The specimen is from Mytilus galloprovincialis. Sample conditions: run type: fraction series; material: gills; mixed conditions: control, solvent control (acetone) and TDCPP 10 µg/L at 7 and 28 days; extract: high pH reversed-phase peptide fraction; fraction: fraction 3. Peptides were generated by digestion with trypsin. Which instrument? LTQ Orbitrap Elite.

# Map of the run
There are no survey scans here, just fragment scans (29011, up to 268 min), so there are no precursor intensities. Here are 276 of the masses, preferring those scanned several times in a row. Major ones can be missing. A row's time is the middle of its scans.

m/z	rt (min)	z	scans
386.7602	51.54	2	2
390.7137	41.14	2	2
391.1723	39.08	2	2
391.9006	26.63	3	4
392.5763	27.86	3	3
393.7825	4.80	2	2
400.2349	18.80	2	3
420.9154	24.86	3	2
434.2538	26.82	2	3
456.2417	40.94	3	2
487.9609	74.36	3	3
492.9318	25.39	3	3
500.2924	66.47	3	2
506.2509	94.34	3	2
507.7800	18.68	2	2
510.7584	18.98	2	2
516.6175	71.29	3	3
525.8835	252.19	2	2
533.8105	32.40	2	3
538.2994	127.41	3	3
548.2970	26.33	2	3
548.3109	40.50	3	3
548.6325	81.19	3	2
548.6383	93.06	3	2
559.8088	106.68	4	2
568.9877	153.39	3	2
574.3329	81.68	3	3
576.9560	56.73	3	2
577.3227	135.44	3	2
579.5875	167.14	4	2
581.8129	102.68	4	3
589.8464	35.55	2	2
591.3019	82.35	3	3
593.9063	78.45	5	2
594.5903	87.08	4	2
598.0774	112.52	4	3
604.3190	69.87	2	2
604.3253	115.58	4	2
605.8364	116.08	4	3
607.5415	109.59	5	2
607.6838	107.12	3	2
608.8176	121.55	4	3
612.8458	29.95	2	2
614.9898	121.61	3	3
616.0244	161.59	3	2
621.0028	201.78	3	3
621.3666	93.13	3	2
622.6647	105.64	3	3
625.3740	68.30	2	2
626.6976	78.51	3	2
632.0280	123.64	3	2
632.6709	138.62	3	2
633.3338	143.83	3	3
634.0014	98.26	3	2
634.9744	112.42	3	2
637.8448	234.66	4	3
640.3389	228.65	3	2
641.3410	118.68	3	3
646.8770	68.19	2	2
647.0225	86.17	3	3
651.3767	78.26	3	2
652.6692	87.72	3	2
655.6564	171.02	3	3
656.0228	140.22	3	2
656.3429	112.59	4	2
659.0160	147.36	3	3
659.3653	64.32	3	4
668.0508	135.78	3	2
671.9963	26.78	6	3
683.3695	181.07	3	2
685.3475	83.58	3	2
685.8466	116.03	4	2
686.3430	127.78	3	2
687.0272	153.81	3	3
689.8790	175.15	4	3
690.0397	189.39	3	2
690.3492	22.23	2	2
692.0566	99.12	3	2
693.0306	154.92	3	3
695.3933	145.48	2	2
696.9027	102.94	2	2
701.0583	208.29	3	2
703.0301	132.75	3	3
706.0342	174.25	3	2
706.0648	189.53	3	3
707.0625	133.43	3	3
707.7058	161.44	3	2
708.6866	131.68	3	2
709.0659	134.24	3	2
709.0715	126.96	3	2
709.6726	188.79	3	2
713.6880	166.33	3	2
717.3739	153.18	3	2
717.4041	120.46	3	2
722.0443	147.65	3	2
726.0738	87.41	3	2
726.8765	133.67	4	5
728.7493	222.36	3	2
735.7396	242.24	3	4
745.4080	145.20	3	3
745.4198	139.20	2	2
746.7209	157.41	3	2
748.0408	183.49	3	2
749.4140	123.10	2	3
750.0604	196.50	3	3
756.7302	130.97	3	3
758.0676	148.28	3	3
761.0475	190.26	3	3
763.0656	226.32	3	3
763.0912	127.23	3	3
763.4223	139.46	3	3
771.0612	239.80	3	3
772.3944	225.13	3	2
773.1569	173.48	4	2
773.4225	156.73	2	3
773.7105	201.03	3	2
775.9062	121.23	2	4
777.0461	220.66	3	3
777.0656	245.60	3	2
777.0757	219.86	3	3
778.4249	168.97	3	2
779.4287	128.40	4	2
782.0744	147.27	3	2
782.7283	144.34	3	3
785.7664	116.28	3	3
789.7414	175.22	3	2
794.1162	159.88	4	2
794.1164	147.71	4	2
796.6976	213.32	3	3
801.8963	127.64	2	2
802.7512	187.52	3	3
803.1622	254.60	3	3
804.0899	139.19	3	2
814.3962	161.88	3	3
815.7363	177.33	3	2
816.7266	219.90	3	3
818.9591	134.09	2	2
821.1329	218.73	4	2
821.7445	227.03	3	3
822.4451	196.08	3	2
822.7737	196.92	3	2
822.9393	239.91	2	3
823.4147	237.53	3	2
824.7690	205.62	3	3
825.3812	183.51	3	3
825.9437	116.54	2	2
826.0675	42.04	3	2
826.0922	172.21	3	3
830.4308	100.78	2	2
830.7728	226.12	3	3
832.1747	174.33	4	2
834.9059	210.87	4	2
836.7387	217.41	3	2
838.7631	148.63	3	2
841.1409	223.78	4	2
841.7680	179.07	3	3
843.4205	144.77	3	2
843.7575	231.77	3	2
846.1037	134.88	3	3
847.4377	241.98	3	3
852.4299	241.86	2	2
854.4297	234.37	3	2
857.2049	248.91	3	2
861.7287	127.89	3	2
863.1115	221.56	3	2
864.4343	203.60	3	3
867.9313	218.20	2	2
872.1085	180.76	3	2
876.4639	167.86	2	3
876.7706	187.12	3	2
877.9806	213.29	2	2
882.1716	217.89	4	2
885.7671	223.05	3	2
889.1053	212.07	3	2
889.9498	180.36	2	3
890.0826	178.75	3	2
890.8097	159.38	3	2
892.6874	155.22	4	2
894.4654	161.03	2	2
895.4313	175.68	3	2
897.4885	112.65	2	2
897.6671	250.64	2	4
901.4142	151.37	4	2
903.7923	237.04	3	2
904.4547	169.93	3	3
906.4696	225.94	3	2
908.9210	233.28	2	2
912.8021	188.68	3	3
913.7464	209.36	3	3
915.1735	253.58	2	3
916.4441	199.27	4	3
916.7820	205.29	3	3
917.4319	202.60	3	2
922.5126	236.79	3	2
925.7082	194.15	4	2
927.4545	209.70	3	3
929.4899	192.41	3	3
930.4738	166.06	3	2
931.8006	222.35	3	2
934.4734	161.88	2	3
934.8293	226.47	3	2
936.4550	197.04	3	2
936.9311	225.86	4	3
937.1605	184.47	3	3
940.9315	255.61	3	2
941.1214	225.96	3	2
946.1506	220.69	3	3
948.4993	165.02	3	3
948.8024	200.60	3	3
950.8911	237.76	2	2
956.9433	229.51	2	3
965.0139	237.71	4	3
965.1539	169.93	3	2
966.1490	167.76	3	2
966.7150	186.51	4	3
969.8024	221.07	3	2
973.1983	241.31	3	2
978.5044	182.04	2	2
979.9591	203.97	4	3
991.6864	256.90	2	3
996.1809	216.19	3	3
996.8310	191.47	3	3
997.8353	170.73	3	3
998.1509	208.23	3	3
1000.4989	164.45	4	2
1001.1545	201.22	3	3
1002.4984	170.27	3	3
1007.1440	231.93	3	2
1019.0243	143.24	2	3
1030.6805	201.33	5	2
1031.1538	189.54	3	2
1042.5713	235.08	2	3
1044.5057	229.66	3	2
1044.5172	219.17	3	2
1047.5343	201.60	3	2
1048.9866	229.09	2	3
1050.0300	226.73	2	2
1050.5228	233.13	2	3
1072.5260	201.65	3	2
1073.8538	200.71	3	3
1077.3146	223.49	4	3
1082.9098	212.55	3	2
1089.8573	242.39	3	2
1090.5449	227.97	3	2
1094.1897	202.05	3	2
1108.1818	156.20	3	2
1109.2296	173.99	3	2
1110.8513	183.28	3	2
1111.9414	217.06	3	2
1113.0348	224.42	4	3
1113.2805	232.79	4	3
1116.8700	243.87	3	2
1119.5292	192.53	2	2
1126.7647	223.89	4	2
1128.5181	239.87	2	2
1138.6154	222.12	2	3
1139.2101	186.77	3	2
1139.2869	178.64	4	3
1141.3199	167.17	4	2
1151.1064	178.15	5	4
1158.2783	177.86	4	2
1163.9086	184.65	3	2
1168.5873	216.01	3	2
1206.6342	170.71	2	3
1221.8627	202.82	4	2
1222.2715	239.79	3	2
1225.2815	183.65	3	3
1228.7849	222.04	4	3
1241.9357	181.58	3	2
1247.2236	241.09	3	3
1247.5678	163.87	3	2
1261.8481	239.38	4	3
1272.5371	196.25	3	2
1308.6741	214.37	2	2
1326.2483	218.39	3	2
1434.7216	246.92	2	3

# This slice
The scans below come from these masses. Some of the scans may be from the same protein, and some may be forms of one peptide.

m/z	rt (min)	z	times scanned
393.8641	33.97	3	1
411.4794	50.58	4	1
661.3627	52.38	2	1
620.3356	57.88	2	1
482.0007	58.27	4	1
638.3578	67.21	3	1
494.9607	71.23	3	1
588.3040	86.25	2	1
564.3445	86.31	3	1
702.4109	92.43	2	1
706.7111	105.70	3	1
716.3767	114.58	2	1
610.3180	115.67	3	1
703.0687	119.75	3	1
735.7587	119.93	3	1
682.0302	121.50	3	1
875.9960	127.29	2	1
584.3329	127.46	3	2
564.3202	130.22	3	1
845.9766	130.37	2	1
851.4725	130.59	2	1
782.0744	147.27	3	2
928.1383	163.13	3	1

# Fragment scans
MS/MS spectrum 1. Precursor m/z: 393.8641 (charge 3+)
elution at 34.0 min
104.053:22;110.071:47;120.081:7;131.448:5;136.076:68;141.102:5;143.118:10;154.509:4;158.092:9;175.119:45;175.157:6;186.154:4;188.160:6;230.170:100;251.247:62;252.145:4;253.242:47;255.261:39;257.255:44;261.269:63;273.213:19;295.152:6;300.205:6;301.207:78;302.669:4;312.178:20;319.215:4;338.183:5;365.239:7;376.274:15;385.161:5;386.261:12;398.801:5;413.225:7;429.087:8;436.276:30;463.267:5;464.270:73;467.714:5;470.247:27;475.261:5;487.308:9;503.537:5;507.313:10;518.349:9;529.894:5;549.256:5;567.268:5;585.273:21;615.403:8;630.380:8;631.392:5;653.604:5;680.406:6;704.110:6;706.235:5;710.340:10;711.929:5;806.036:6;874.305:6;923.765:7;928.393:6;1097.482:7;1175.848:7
Peptide matches:
* [TMT6plex]-AYMDGTHR 0.99
Source protein: Nidogen (Entactin) (MGAL_10B075923, A0A8B6DPC7)
Fragment assignments:
| m/z | ion |
|---|---|
| 175.119 | y1 |
| 312.178 | y2 |
| 413.225 | y3 |
| 470.247 | y4 |
| 585.273 | y5 |
| 301.207 | b1 |
| 464.270 | b2 |
| 710.340 | b4 |
| 158.092 | y1-NH3 |
| 295.152 | y2-NH3 |
| 567.268 | y5-H2O |
| 273.213 | a1 |
| 436.276 | a2 |
| 104.053 | imm M |
| 110.071 | imm H |
| 136.076 | imm Y |
| 230.170 | cleaved tag |

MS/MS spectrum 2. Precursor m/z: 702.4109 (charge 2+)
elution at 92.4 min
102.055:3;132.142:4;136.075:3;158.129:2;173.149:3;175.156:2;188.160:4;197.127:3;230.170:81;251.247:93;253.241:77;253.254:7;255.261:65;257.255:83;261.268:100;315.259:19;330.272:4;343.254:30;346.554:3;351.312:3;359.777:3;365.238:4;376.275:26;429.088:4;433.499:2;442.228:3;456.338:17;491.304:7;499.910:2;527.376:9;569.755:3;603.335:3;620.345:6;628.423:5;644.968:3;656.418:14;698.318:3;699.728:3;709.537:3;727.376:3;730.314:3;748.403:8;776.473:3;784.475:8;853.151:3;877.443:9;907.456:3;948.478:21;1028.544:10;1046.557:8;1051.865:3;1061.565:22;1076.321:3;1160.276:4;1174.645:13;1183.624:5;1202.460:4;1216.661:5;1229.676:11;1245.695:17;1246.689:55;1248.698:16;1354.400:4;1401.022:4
Peptide matches:
* [TMT6plex]-ILAEQEDK[TMT6plex] 0.99
Source protein: RuvB-like helicase (MGAL_10B093938, A0A8B6CPS6)
Fragment assignments:
| m/z | ion |
|---|---|
| 376.275 | y1 |
| 491.304 | y2 |
| 620.345 | y3 |
| 748.403 | y4 |
| 877.443 | y5 |
| 948.478 | y6 |
| 1061.565 | y7 |
| 343.254 | b1 |
| 456.338 | b2 |
| 527.376 | b3 |
| 656.418 | b4 |
| 784.475 | b5 |
| 1028.544 | b7 |
| 315.259 | a1 |
| 628.423 | a4 |
| 442.228 | int. LAEQ |
| 102.055 | imm E |
| 230.170 | cleaved tag |

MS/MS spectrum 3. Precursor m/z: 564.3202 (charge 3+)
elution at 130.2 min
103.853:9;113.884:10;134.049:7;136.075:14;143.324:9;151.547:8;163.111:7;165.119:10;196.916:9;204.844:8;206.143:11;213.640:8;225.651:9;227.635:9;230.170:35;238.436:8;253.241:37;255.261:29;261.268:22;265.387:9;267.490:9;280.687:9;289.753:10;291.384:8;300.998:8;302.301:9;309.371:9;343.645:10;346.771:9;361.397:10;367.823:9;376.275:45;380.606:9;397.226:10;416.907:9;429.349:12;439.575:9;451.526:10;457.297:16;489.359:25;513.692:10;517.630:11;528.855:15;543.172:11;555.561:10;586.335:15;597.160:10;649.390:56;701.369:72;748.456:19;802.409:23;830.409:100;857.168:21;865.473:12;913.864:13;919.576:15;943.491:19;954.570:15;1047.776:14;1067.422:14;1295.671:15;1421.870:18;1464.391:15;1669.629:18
Peptide matches:
* [TMT6plex]-VQEDEIVC[Carbamidomethyl]LK[TMT6plex] 0.99
Source protein: Echinoderm microtubule-associated protein-like 1/2 (MGAL_10B062815, A0A8B6GX62)
Fragment assignments:
| m/z | ion |
|---|---|
| 376.275 | y1 |
| 489.359 | y2 |
| 649.390 | y3 |
| 748.456 | y4 |
| 457.297 | b2 |
| 586.335 | b3 |
| 701.369 | b4 |
| 830.409 | b5 |
| 943.491 | b6 |
| 802.409 | a5 |
| 230.170 | cleaved tag |

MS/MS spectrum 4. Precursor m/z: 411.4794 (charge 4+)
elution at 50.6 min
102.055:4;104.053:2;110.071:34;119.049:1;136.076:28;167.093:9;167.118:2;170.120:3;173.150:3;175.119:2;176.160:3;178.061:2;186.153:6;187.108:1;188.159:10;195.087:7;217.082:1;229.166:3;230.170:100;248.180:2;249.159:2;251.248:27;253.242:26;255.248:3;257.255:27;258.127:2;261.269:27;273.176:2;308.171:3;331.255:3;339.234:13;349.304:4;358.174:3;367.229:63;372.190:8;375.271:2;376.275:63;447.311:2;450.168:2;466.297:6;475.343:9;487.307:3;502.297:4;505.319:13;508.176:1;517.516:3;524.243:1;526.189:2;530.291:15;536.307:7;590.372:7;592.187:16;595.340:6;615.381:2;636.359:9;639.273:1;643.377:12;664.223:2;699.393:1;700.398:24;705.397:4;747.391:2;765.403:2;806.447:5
Peptide matches:
* [TMT6plex]-HYLGHTDDVK[TMT6plex] 0.99
Source protein: Echinoderm microtubule-associated protein-like 1/2 (MGAL_10B062815, A0A8B6GX62)
Fragment assignments:
| m/z | ion |
|---|---|
| 376.275 | y1 |
| 475.343 | y2 |
| 590.372 | y3 |
| 705.397 | y4 |
| 806.447 | y5 |
| 367.229 | b1 |
| 530.291 | b2 |
| 643.377 | b3 |
| 700.398 | b4 |
| 339.234 | a1 |
| 502.297 | a2 |
| 615.381 | a3 |
| 167.093 | int. GH-CO |
| 195.087 | int. GH |
| 217.082 | int. TD |
| 308.171 | int. LGH |
| 110.071 | imm H |
| 136.076 | imm Y |
| 230.170 | cleaved tag |

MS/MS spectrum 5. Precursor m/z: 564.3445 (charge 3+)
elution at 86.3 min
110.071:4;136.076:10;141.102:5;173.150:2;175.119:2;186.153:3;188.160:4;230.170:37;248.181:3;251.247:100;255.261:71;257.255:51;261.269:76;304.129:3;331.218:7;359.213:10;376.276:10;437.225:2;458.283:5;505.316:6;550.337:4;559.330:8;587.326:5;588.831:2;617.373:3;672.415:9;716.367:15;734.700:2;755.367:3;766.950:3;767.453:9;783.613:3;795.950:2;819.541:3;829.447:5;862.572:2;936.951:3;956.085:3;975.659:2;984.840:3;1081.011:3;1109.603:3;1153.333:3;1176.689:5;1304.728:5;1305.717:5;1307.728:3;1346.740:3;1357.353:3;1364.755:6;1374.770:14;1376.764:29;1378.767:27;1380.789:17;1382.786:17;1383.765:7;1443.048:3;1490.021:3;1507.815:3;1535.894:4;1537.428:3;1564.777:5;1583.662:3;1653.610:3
Peptide matches:
* [TMT6plex]-EVEELK[TMT6plex]EK[TMT6plex] 0.90
Source protein: Coiled-coil domain-containing protein 39 (MGAL_10B087466, A0A8B6DXB5)
Fragment assignments:
| m/z | ion |
|---|---|
| 376.276 | y1 |
| 505.316 | y2 |
| 862.572 | y3 |
| 975.659 | y4 |
| 617.373 | y6++ |
| 359.213 | b1 |
| 458.283 | b2 |
| 587.326 | b3 |
| 716.367 | b4 |
| 829.447 | b5 |
| 331.218 | a1 |
| 559.330 | a3 |
| 230.170 | cleaved tag |

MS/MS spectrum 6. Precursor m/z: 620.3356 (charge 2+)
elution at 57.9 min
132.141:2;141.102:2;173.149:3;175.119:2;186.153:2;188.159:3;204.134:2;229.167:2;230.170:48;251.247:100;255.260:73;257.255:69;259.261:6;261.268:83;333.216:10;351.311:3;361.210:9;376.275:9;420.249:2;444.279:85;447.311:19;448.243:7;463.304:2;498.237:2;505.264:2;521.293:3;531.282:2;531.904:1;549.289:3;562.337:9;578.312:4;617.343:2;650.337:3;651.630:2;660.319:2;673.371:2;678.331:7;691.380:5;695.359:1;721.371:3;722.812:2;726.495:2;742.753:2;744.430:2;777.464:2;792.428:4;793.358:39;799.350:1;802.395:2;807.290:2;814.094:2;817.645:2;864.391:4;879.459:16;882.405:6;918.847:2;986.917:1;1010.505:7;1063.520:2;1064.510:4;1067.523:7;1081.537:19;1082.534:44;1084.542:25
Peptide matches:
* [TMT6plex]-MSTEDAK[TMT6plex] 0.99
Source protein: adenylate kinase (MGAL_10B065799, A0A8B6BEU5)
Fragment assignments:
| m/z | ion |
|---|---|
| 376.275 | y1 |
| 447.311 | y2 |
| 562.337 | y3 |
| 691.380 | y4 |
| 792.428 | y5 |
| 879.459 | y6 |
| 361.210 | b1 |
| 448.243 | b2 |
| 549.289 | b3 |
| 678.331 | b4 |
| 793.358 | b5 |
| 864.391 | b6 |
| 673.371 | y4-H2O |
| 531.282 | b3-H2O |
| 660.319 | b4-H2O |
| 333.216 | a1 |
| 420.249 | a2 |
| 521.293 | a3 |
| 650.337 | a4 |
| 230.170 | cleaved tag |

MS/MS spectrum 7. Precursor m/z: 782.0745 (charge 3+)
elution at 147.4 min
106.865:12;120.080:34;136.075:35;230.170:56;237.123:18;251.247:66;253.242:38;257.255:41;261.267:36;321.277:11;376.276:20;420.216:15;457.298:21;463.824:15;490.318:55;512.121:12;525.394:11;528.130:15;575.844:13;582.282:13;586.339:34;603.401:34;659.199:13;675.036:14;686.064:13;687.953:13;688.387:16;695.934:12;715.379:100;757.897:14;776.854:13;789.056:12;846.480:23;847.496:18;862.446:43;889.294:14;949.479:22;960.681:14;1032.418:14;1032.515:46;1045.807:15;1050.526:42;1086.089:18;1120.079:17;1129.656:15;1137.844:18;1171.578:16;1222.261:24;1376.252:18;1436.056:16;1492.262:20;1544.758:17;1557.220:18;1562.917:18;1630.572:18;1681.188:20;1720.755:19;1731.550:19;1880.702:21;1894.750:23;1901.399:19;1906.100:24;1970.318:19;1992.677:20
Peptide matches:
* [TMT6plex]-QVEEFSTYGDLNEINK[TMT6plex] 0.99
Source protein: Dynein heavy chain, axonemal (MGAL_10B002920, A0A8B6BVQ6)
Fragment assignments:
| m/z | ion |
|---|---|
| 376.276 | y1 |
| 490.318 | y2 |
| 603.401 | y3 |
| 846.480 | y5 |
| 457.298 | b2 |
| 586.339 | b3 |
| 715.379 | b4 |
| 862.446 | b5 |
| 949.479 | b6 |
| 1050.526 | b7 |
| 1032.515 | b7-H2O |
| 120.080 | imm F |
| 136.075 | imm Y |
| 230.170 | cleaved tag |

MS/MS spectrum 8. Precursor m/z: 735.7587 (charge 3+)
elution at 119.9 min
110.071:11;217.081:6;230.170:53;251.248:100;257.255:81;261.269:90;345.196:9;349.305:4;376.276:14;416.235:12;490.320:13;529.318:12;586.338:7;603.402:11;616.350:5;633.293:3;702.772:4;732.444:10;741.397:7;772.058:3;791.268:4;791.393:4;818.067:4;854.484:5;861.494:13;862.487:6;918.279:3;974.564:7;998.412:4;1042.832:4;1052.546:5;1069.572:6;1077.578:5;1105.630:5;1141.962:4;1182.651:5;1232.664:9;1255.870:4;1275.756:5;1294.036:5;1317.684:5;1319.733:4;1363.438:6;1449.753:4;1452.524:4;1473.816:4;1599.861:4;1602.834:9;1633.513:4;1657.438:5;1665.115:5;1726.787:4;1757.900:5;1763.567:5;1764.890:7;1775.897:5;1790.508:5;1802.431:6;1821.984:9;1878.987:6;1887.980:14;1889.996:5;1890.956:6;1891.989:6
Peptide matches:
* [TMT6plex]-DAISK[TMT6plex]EEIEEINK[TMT6plex] 0.99
Source protein: RuvB-like helicase (MGAL_10B093938, A0A8B6CPS6)
Fragment assignments:
| m/z | ion |
|---|---|
| 376.276 | y1 |
| 490.320 | y2 |
| 603.402 | y3 |
| 732.444 | y4 |
| 861.494 | y5 |
| 974.564 | y6 |
| 1232.664 | y8 |
| 345.196 | b1 |
| 416.235 | b2 |
| 529.318 | b3 |
| 616.350 | b4 |
| 1473.816 | b9 |
| 230.170 | cleaved tag |

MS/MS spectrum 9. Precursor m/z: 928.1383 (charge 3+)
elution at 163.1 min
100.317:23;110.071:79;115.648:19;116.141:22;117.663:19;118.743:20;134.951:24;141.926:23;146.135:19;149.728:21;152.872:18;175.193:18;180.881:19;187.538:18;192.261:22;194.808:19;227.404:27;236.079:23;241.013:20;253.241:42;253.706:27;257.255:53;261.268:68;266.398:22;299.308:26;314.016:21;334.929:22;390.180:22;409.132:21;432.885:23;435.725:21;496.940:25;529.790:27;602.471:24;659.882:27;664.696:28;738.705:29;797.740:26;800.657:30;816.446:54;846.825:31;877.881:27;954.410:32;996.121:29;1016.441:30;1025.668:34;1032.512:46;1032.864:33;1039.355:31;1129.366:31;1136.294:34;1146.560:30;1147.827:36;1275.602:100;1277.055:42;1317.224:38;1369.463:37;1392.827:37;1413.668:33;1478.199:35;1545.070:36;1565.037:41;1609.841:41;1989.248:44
Peptide matches: none found

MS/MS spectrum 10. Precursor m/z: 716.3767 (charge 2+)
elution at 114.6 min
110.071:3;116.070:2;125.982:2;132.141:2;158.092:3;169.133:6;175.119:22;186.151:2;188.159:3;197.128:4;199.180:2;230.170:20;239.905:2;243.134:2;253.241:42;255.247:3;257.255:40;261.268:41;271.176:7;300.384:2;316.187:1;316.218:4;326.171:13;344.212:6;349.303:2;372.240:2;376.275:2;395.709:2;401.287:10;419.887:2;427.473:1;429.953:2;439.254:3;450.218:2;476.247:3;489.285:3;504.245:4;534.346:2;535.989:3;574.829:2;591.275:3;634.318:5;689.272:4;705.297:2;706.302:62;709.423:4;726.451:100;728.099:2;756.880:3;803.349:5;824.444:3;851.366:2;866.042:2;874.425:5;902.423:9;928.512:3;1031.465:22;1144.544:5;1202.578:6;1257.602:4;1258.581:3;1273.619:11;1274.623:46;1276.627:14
Peptide matches:
* [TMT6plex]-NC[Carbamidomethyl]SDPVELLR 0.99
Source protein: EF-hand domain-containing protein (AM593_08310, A0A3R5Q145)
Fragment assignments:
| m/z | ion |
|---|---|
| 175.119 | y1 |
| 401.287 | y3 |
| 726.451 | y6 |
| 928.512 | y8 |
| 344.212 | b1 |
| 504.245 | b2 |
| 591.275 | b3 |
| 706.302 | b4 |
| 803.349 | b5 |
| 902.423 | b6 |
| 1031.465 | b7 |
| 1144.544 | b8 |
| 158.092 | y1-NH3 |
| 271.176 | y2-NH3 |
| 709.423 | y6-NH3 |
| 824.444 | y7-NH3 |
| 689.272 | b4-NH3 |
| 316.218 | a1 |
| 476.247 | a2 |
| 874.425 | a6 |
| 169.133 | int. PV-CO |
| 197.128 | int. PV |
| 243.134 | int. EL |
| 326.171 | int. PVE |
| 439.254 | int. PVEL |
| 230.170 | cleaved tag |

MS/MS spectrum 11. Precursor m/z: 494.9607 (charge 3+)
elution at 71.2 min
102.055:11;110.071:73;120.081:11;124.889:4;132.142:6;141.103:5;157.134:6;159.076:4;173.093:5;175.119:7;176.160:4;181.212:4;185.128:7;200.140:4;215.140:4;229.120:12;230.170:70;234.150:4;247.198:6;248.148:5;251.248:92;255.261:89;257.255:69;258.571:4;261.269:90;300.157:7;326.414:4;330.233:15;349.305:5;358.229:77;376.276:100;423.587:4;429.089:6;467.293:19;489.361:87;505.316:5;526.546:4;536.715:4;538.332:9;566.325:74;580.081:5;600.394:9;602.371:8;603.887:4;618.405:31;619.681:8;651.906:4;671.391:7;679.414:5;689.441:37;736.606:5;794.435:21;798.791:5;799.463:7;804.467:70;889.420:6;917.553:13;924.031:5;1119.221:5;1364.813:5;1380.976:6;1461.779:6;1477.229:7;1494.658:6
Peptide matches:
* [TMT6plex]-QHAIDAELK[TMT6plex] 0.99
Source protein: Coiled-coil domain-containing protein 39 (MGAL_10B087466, A0A8B6DXB5)
Fragment assignments:
| m/z | ion |
|---|---|
| 376.276 | y1 |
| 489.361 | y2 |
| 618.405 | y3 |
| 689.441 | y4 |
| 804.467 | y5 |
| 917.553 | y6 |
| 358.229 | b1 |
| 248.148 | b2++ |
| 566.325 | b3 |
| 679.414 | b4 |
| 794.435 | b5 |
| 600.394 | y3-H2O |
| 330.233 | a1 |
| 467.293 | a2 |
| 538.332 | a3 |
| 157.134 | int. AI-CO |
| 185.128 | int. AI |
| 229.120 | int. ID |
| 300.157 | int. AID |
| 102.055 | imm E |
| 110.071 | imm H |
| 230.170 | cleaved tag |

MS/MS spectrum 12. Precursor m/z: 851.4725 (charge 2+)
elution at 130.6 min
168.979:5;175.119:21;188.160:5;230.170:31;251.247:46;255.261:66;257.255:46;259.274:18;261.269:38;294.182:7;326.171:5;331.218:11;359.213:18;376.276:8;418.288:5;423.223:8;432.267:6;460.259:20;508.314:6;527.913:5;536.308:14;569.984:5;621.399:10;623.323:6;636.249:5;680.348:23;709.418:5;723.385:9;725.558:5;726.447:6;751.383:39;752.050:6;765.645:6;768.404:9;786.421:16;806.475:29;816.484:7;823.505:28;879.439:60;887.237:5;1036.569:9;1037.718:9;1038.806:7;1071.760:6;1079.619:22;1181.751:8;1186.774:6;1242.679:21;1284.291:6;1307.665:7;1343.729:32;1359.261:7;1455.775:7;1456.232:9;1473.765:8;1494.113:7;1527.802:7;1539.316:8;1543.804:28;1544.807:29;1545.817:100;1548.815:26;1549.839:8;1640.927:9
Peptide matches:
* [TMT6plex]-ETYGAQPPVELLR 0.99
Source protein: Dynein heavy chain, axonemal (MGAL_10B002920, A0A8B6BVQ6)
Fragment assignments:
| m/z | ion |
|---|---|
| 175.119 | y1 |
| 726.447 | y6 |
| 823.505 | y7 |
| 1079.619 | y10 |
| 1242.679 | y11 |
| 1343.729 | y12 |
| 359.213 | b1 |
| 460.259 | b2 |
| 623.323 | b3 |
| 680.348 | b4 |
| 751.383 | b5 |
| 879.439 | b6 |
| 709.418 | y6-NH3 |
| 806.475 | y7-NH3 |
| 331.218 | a1 |
| 432.267 | a2 |
| 723.385 | a5 |
| 294.182 | int. PPV |
| 326.171 | int. PVE |
| 423.223 | int. PPVE |
| 536.308 | int. PPVEL |
| 230.170 | cleaved tag |

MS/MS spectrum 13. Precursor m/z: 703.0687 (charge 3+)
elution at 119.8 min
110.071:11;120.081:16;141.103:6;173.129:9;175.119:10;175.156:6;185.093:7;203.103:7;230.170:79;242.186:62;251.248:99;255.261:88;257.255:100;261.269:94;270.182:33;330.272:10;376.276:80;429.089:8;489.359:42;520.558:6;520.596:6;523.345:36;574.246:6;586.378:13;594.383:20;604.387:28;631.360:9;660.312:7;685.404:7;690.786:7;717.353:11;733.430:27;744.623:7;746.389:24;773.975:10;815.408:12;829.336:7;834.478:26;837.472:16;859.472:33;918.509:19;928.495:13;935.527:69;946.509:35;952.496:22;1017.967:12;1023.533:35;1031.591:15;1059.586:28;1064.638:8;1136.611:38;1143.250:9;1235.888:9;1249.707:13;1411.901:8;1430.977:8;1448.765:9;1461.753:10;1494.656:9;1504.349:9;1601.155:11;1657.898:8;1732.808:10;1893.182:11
Peptide matches:
* LDK[TMT6plex]TGDSLITTEDLK[TMT6plex] 0.99
Source protein: EF-hand domain-containing protein (AM593_08310, A0A3R5Q145)
Fragment assignments:
| m/z | ion |
|---|---|
| 376.276 | y1 |
| 489.359 | y2 |
| 604.387 | y3 |
| 733.430 | y4 |
| 834.478 | y5 |
| 935.527 | y6 |
| 586.378 | b3 |
| 859.472 | b6 |
| 946.509 | b7 |
| 1059.586 | b8 |
| 918.509 | y6-NH3 |
| 1031.591 | y7-NH3 |
| 928.495 | b7-H2O |
| 631.360 | int. DK[TMT6plex]TG |
| 230.170 | cleaved tag |

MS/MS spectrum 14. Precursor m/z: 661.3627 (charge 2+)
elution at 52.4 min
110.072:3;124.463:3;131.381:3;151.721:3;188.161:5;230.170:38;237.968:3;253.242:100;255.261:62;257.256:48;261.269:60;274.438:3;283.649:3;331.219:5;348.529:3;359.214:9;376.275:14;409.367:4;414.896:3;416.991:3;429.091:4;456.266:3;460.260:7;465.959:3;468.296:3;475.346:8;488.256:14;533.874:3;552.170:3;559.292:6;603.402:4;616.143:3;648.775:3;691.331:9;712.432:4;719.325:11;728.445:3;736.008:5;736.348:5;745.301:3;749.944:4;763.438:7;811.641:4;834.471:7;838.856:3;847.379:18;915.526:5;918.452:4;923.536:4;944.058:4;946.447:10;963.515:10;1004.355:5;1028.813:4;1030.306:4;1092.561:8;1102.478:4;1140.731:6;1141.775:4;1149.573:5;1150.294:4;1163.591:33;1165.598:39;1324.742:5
Peptide matches:
* [TMT6plex]-EEAC[Carbamidomethyl]QVK[TMT6plex] 0.99
Source protein: Uncharacterized protein (MGAL_10B077028, A0A8B6EEE8)
Fragment assignments:
| m/z | ion |
|---|---|
| 376.275 | y1 |
| 475.346 | y2 |
| 603.402 | y3 |
| 763.438 | y4 |
| 834.471 | y5 |
| 963.515 | y6 |
| 359.214 | b1 |
| 488.256 | b2 |
| 559.292 | b3 |
| 719.325 | b4 |
| 847.379 | b5 |
| 946.447 | b6 |
| 331.219 | a1 |
| 460.260 | a2 |
| 691.331 | a4 |
| 918.452 | a6 |
| 230.170 | cleaved tag |

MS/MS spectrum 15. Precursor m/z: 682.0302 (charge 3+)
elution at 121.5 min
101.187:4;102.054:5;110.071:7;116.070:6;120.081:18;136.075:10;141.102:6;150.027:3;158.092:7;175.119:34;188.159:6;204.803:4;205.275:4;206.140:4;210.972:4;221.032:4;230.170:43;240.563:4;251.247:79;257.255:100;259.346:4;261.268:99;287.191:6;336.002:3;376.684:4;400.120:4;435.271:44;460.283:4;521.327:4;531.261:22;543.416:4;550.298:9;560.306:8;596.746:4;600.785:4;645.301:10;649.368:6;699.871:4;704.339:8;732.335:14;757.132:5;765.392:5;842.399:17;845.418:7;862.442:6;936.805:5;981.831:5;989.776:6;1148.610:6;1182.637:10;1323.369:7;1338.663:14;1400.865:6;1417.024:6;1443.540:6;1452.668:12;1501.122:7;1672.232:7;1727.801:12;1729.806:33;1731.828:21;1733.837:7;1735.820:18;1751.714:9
Peptide matches:
* [TMT6plex]-GEDNSLK[TMT6plex]YEDFIR 0.99
Source protein: Sulfhydryl light chain (MGAL_10B035165, A0A8B6BHU6)
Fragment assignments:
| m/z | ion |
|---|---|
| 175.119 | y1 |
| 435.271 | y3 |
| 550.298 | y4 |
| 842.399 | y6 |
| 287.191 | b1 |
| 531.261 | b3 |
| 645.301 | b4 |
| 732.335 | b5 |
| 845.418 | b6 |
| 158.092 | y1-NH3 |
| 1182.637 | y7-NH3 |
| 704.339 | a5 |
| 765.392 | int. K[TMT6plex]YED |
| 102.054 | imm E |
| 120.081 | imm F |
| 136.075 | imm Y |
| 230.170 | cleaved tag |

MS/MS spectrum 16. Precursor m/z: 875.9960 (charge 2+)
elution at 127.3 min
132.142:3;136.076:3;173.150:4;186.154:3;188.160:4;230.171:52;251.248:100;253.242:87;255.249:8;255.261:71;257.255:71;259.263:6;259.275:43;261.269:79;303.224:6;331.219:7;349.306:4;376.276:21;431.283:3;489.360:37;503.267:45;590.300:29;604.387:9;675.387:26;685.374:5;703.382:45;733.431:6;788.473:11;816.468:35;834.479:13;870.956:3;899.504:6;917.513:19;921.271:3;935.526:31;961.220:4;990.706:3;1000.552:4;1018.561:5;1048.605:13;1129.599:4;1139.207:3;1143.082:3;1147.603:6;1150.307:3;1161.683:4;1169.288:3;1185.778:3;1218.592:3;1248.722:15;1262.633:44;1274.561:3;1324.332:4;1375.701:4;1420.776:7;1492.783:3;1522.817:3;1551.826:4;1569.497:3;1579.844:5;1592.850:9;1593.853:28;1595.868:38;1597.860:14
Against scan 13, the neutral mass is about 356.21 Da lighter. The peaks in common include that scan's y1, y2, y3, y4, y5 and y6. Moved by the same mass: scan 13's b6 to 503.267 (b3 here), b7 to 590.300 (b4 here), b8 to 703.382 (b5 here).
Peptide matches:
* [TMT6plex]-TGDSLITTEDLK[TMT6plex] 0.99
Source protein: EF-hand domain-containing protein (AM593_08310, A0A3R5Q145)
Fragment assignments:
| m/z | ion |
|---|---|
| 376.276 | y1 |
| 489.360 | y2 |
| 604.387 | y3 |
| 733.431 | y4 |
| 834.479 | y5 |
| 935.526 | y6 |
| 1048.605 | y7 |
| 1161.683 | y8 |
| 1248.722 | y9 |
| 1420.776 | y11 |
| 331.219 | b1 |
| 503.267 | b3 |
| 590.300 | b4 |
| 703.382 | b5 |
| 816.468 | b6 |
| 917.513 | b7 |
| 1018.561 | b8 |
| 1147.603 | b9 |
| 1262.633 | b10 |
| 1375.701 | b11 |
| 685.374 | b5-H2O |
| 899.504 | b7-H2O |
| 1000.552 | b8-H2O |
| 1129.599 | b9-H2O |
| 303.224 | a1 |
| 675.387 | a5 |
| 788.473 | a6 |
| 230.171 | cleaved tag |

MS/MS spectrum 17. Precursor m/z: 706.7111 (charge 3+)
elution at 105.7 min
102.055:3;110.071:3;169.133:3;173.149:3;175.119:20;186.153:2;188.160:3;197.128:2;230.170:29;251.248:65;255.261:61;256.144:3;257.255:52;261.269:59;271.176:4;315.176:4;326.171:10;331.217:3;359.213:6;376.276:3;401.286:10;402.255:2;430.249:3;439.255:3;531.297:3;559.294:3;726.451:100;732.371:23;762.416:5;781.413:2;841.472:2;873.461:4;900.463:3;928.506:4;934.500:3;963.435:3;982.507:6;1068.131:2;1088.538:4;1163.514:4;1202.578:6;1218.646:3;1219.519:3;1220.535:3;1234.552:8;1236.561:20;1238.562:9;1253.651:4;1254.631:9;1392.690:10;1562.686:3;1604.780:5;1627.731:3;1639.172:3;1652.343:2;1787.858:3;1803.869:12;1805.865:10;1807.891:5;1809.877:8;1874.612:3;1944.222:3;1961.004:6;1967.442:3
Against scan 10, the neutral mass is about 686.37 Da heavier. Shared peaks include that scan's y1, y3, y6 and y8. Shifted by that mass: scan 10's b4 to 1392.690 (b8 here).
Peptide matches:
* [TMT6plex]-EAEK[TMT6plex]NC[Carbamidomethyl]SDPVELLR 0.99
Source protein: EF-hand domain-containing protein (AM593_08310, A0A3R5Q145)
Fragment assignments:
| m/z | ion |
|---|---|
| 175.119 | y1 |
| 401.286 | y3 |
| 726.451 | y6 |
| 841.472 | y7 |
| 928.506 | y8 |
| 1088.538 | y9 |
| 1202.578 | y10 |
| 359.213 | b1 |
| 430.249 | b2 |
| 559.294 | b3 |
| 1392.690 | b8 |
| 271.176 | y2-NH3 |
| 331.217 | a1 |
| 402.255 | a2 |
| 531.297 | a3 |
| 326.171 | int. PVE |
| 439.255 | int. PVEL |
| 102.055 | imm E |
| 230.170 | cleaved tag |

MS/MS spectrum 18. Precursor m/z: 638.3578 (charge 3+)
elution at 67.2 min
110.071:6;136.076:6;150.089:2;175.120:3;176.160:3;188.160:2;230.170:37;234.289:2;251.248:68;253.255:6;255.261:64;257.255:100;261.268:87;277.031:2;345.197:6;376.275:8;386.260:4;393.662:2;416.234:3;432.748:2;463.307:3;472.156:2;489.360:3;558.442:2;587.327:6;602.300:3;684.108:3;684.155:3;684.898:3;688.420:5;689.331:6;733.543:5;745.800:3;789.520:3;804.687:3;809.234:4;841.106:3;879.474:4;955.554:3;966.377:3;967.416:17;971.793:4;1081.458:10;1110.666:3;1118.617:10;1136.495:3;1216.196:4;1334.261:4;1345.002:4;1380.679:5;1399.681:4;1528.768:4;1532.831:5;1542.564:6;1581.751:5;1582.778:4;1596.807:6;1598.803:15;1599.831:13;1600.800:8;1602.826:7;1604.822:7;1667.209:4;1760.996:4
Peptide matches:
* [TMT6plex]-GEEGSYDNVK[TMT6plex]K[TMT6plex] 0.90
Source protein: Solute carrier family 13 (Sodium-dependent dicarboxylate transporter), member 2/3/5 (MGAL_10B063753, A0A8B6EQZ9)
Fragment assignments:
| m/z | ion |
|---|---|
| 376.275 | y1 |
| 733.543 | y2 |
| 684.898 | y8++ |
| 416.234 | b2 |
| 602.300 | b4 |
| 689.331 | b5 |
| 967.416 | b7 |
| 1081.458 | b8 |
| 136.076 | imm Y |
| 230.170 | cleaved tag |

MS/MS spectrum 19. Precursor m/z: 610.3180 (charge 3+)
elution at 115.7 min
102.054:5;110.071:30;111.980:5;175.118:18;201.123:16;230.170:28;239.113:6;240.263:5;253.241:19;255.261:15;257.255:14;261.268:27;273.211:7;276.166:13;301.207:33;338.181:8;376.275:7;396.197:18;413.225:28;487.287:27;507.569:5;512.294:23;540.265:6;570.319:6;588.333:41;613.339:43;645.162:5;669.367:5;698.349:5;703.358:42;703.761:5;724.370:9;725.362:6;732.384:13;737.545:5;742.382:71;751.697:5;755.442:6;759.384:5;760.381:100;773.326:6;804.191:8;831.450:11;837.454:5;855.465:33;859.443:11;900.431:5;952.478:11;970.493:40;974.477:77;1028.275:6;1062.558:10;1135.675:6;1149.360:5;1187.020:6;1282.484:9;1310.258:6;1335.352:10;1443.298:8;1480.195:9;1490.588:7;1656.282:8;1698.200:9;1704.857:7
Peptide matches:
* [TMT6plex]-WTNEVDLETVHTR 0.99
Source protein: Uncharacterized protein (MGAL_10B077028, A0A8B6EEE8)
Fragment assignments:
| m/z | ion |
|---|---|
| 175.118 | y1 |
| 276.166 | y2 |
| 413.225 | y3 |
| 512.294 | y4 |
| 613.339 | y5 |
| 742.382 | y6 |
| 855.465 | y7 |
| 970.493 | y8 |
| 760.381 | b4 |
| 859.443 | b5 |
| 974.477 | b6 |
| 396.197 | y3-NH3 |
| 724.370 | y6-H2O |
| 725.362 | y6-NH3 |
| 837.454 | y7-H2O |
| 952.478 | y8-H2O |
| 698.349 | y12-H2O++ |
| 732.384 | a4 |
| 831.450 | a5 |
| 201.123 | int. TV |
| 239.113 | int. HT |
| 338.181 | int. TVH |
| 102.054 | imm E |
| 110.071 | imm H |
| 230.170 | cleaved tag |

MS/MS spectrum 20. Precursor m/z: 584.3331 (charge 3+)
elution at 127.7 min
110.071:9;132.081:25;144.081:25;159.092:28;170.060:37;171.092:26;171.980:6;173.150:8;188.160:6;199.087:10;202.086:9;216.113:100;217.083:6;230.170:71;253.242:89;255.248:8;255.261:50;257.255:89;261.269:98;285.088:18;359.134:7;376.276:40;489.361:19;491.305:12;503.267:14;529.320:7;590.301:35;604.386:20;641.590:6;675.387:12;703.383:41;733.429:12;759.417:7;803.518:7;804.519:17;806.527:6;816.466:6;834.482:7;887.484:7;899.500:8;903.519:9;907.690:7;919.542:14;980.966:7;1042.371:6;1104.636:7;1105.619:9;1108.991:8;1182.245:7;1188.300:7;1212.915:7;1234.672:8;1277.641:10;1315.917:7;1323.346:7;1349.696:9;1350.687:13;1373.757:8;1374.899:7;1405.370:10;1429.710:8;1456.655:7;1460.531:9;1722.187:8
The same neutral mass as scan 16, in a different charge state and at about the same time. The peaks in common include that scan's b4, b5, b6, y1, y2, y3, y4 and y5.
Peptide matches:
* [TMT6plex]-TGDSLITTEDLK[TMT6plex] 0.99
Source protein: EF-hand domain-containing protein (AM593_08310, A0A3R5Q145)
Fragment assignments:
| m/z | ion |
|---|---|
| 376.276 | y1 |
| 489.361 | y2 |
| 604.386 | y3 |
| 733.429 | y4 |
| 834.482 | y5 |
| 503.267 | b3 |
| 590.301 | b4 |
| 703.383 | b5 |
| 816.466 | b6 |
| 899.500 | b7-H2O |
| 675.387 | a5 |
| 230.170 | cleaved tag |

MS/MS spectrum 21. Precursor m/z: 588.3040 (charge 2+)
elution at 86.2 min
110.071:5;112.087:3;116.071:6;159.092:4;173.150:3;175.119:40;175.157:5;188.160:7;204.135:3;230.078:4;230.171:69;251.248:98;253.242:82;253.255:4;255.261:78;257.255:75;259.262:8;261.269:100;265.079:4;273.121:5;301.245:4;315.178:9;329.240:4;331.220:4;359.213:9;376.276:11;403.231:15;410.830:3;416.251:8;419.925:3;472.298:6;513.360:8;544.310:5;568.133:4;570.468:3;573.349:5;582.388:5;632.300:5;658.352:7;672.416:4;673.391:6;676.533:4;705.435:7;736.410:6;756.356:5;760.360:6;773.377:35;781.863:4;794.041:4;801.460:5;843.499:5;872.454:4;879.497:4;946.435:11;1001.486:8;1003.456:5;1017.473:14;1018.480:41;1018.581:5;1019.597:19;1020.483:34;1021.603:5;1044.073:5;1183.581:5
Peptide matches:
* [TMT6plex]-WQNDLDR 0.90
Source protein: Malic enzyme (MGAL_10B065400, A0A8B6E034)
Fragment assignments:
| m/z | ion |
|---|---|
| 175.119 | y1 |
| 403.231 | y3 |
| 632.300 | y5 |
| 760.360 | y6 |
| 416.251 | b1 |
| 544.310 | b2 |
| 658.352 | b3 |
| 773.377 | b4 |
| 1001.486 | b6 |
| 273.121 | y2-NH3 |
| 756.356 | b4-NH3 |
| 112.087 | imm R-NH3 |
| 159.092 | imm W |
| 230.171 | cleaved tag |

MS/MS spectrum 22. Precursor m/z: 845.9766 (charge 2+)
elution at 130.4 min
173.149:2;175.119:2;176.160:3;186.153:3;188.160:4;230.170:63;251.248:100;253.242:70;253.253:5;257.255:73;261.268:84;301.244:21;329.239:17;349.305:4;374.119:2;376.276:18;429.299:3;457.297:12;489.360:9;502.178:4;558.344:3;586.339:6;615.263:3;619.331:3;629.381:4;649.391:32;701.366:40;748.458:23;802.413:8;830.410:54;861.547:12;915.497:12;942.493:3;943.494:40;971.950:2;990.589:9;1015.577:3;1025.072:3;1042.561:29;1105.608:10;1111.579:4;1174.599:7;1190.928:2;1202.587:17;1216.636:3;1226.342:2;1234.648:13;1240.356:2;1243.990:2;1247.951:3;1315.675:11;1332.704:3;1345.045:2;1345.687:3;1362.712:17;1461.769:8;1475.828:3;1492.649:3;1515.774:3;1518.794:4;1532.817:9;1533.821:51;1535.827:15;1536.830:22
Same neutral mass as scan 3, at another charge and at about the same time. The peaks in common include that scan's b3, b4, b5, b6, y1, y2, y3 and y4.
Peptide matches:
* [TMT6plex]-VQEDEIVC[Carbamidomethyl]LK[TMT6plex] 0.99
Source protein: Echinoderm microtubule-associated protein-like 1/2 (MGAL_10B062815, A0A8B6GX62)
Fragment assignments:
| m/z | ion |
|---|---|
| 376.276 | y1 |
| 489.360 | y2 |
| 649.391 | y3 |
| 748.458 | y4 |
| 861.547 | y5 |
| 990.589 | y6 |
| 1105.608 | y7 |
| 1234.648 | y8 |
| 1362.712 | y9 |
| 329.239 | b1 |
| 457.297 | b2 |
| 586.339 | b3 |
| 701.366 | b4 |
| 830.410 | b5 |
| 943.494 | b6 |
| 1042.561 | b7 |
| 1202.587 | b8 |
| 1315.675 | b9 |
| 1216.636 | y8-H2O |
| 1345.687 | y9-NH3 |
| 301.244 | a1 |
| 429.299 | a2 |
| 558.344 | a3 |
| 802.413 | a5 |
| 915.497 | a6 |
| 1174.599 | a8 |
| 374.119 | int. EDE |
| 502.178 | int. QEDE |
| 230.170 | cleaved tag |

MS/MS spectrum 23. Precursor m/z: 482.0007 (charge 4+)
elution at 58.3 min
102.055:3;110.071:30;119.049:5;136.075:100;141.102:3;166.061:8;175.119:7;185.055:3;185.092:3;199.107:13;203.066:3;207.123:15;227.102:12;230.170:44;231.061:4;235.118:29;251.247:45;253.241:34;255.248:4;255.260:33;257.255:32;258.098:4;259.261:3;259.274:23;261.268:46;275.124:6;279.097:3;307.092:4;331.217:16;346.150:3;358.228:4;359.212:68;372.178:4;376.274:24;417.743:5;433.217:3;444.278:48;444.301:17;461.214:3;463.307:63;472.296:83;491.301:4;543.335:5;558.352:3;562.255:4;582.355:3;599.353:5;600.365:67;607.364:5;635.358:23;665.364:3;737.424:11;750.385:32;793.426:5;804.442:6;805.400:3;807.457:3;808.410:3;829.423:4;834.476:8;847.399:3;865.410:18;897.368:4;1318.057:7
Peptide matches:
* [TMT6plex]-ELYDDPEPHHSK[TMT6plex] 0.99
Source protein: Dynein heavy chain, axonemal (MGAL_10B002920, A0A8B6BVQ6)
Fragment assignments:
| m/z | ion |
|---|---|
| 376.274 | y1 |
| 463.307 | y2 |
| 600.365 | y3 |
| 737.424 | y4 |
| 834.476 | y5 |
| 417.743 | y5++ |
| 359.212 | b1 |
| 472.296 | b2 |
| 635.358 | b3 |
| 750.385 | b4 |
| 865.410 | b5 |
| 582.355 | y3-H2O |
| 847.399 | b5-H2O |
| 331.217 | a1 |
| 444.301 | a2 |
| 607.364 | a3 |
| 199.107 | int. PE-CO |
| 203.066 | int. DD-CO |
| 207.123 | int. PH-CO |
| 227.102 | int. PE |
| 231.061 | int. DD |
| 235.118 | int. PH |
| 275.124 | int. HH |
| 279.097 | int. YD |
| 372.178 | int. PHH |
| 461.214 | int. PEPH |
| 102.055 | imm E |
| 110.071 | imm H |
| 136.075 | imm Y |
| 230.170 | cleaved tag |

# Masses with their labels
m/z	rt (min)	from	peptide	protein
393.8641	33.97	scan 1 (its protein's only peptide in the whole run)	[TMT6plex]-AYMDGTHR	Nidogen (Entactin) (A0A8B6DPC7) (rests on one peptide)
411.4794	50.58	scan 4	[TMT6plex]-HYLGHTDDVK[TMT6plex]	Echinoderm microtubule-associated protein-like 1/2 (A0A8B6GX62)
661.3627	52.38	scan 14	[TMT6plex]-EEAC[Carbamidomethyl]QVK[TMT6plex]	Uncharacterized protein (A0A8B6EEE8)
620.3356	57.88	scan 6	[TMT6plex]-MSTEDAK[TMT6plex]	adenylate kinase (A0A8B6BEU5)
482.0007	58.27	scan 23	[TMT6plex]-ELYDDPEPHHSK[TMT6plex]	Dynein heavy chain, axonemal (A0A8B6BVQ6)
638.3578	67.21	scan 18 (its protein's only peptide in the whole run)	[TMT6plex]-GEEGSYDNVK[TMT6plex]K[TMT6plex]	Solute carrier family 13 (Sodium-dependent dicarboxylate transporter), member 2/3/5 (A0A8B6EQZ9) (rests on one peptide)
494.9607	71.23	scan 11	[TMT6plex]-QHAIDAELK[TMT6plex]	Coiled-coil domain-containing protein 39 (A0A8B6DXB5)
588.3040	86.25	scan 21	[TMT6plex]-WQNDLDR	Malic enzyme (A0A8B6E034)
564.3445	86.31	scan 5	[TMT6plex]-EVEELK[TMT6plex]EK[TMT6plex]	Coiled-coil domain-containing protein 39 (A0A8B6DXB5)
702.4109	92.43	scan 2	[TMT6plex]-ILAEQEDK[TMT6plex]	RuvB-like helicase (A0A8B6CPS6)
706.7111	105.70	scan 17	[TMT6plex]-EAEK[TMT6plex]NC[Carbamidomethyl]SDPVELLR	EF-hand domain-containing protein (A0A3R5Q145)
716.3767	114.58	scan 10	[TMT6plex]-NC[Carbamidomethyl]SDPVELLR	EF-hand domain-containing protein (A0A3R5Q145)
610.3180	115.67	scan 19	[TMT6plex]-WTNEVDLETVHTR	Uncharacterized protein (A0A8B6EEE8)
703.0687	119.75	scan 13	LDK[TMT6plex]TGDSLITTEDLK[TMT6plex]	EF-hand domain-containing protein (A0A3R5Q145)
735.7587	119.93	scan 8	[TMT6plex]-DAISK[TMT6plex]EEIEEINK[TMT6plex]	RuvB-like helicase (A0A8B6CPS6)
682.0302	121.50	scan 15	[TMT6plex]-GEDNSLK[TMT6plex]YEDFIR	Sulfhydryl light chain (A0A8B6BHU6)
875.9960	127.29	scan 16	[TMT6plex]-TGDSLITTEDLK[TMT6plex]	EF-hand domain-containing protein (A0A3R5Q145)
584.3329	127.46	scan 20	[TMT6plex]-TGDSLITTEDLK[TMT6plex]	EF-hand domain-containing protein (A0A3R5Q145)
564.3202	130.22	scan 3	[TMT6plex]-VQEDEIVC[Carbamidomethyl]LK[TMT6plex]	Echinoderm microtubule-associated protein-like 1/2 (A0A8B6GX62)
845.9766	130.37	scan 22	[TMT6plex]-VQEDEIVC[Carbamidomethyl]LK[TMT6plex]	Echinoderm microtubule-associated protein-like 1/2 (A0A8B6GX62)
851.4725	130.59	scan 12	[TMT6plex]-ETYGAQPPVELLR	Dynein heavy chain, axonemal (A0A8B6BVQ6)
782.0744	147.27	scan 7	[TMT6plex]-QVEEFSTYGDLNEINK[TMT6plex]	Dynein heavy chain, axonemal (A0A8B6BVQ6)
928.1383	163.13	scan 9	unknown	-

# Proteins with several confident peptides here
- Scans 2 and 8: 2 peptides of RuvB-like helicase (MGAL_10B093938, A0A8B6CPS6). These scans cover residues 423-435 and 446-453 of its 456 residues.
- Scans 3, 4 and 22: 2 peptides of Echinoderm microtubule-associated protein-like 1/2 (MGAL_10B062815, A0A8B6GX62). These scans cover residues 61-70 and 267-276 of its 554 residues.
- Scans 5 and 11: 2 peptides of Coiled-coil domain-containing protein 39 (MGAL_10B087466, A0A8B6DXB5). These scans cover residues 110-117 and 391-399 of its 1282 residues.
- Scans 7, 12 and 23: 3 peptides of Dynein heavy chain, axonemal (MGAL_10B002920, A0A8B6BVQ6). These scans cover residues 691-706, 2043-2055 and 3267-3278 of its 3340 residues.
- Scans 10, 13, 16, 17 and 20: 4 peptides of EF-hand domain-containing protein (AM593_08310, A0A3R5Q145). These scans cover residues 17-30 and 123-137 of its 181 residues.
- Scans 14 and 19: 2 peptides of Uncharacterized protein (MGAL_10B077028, A0A8B6EEE8). These scans cover residues 30-49 of its 174 residues.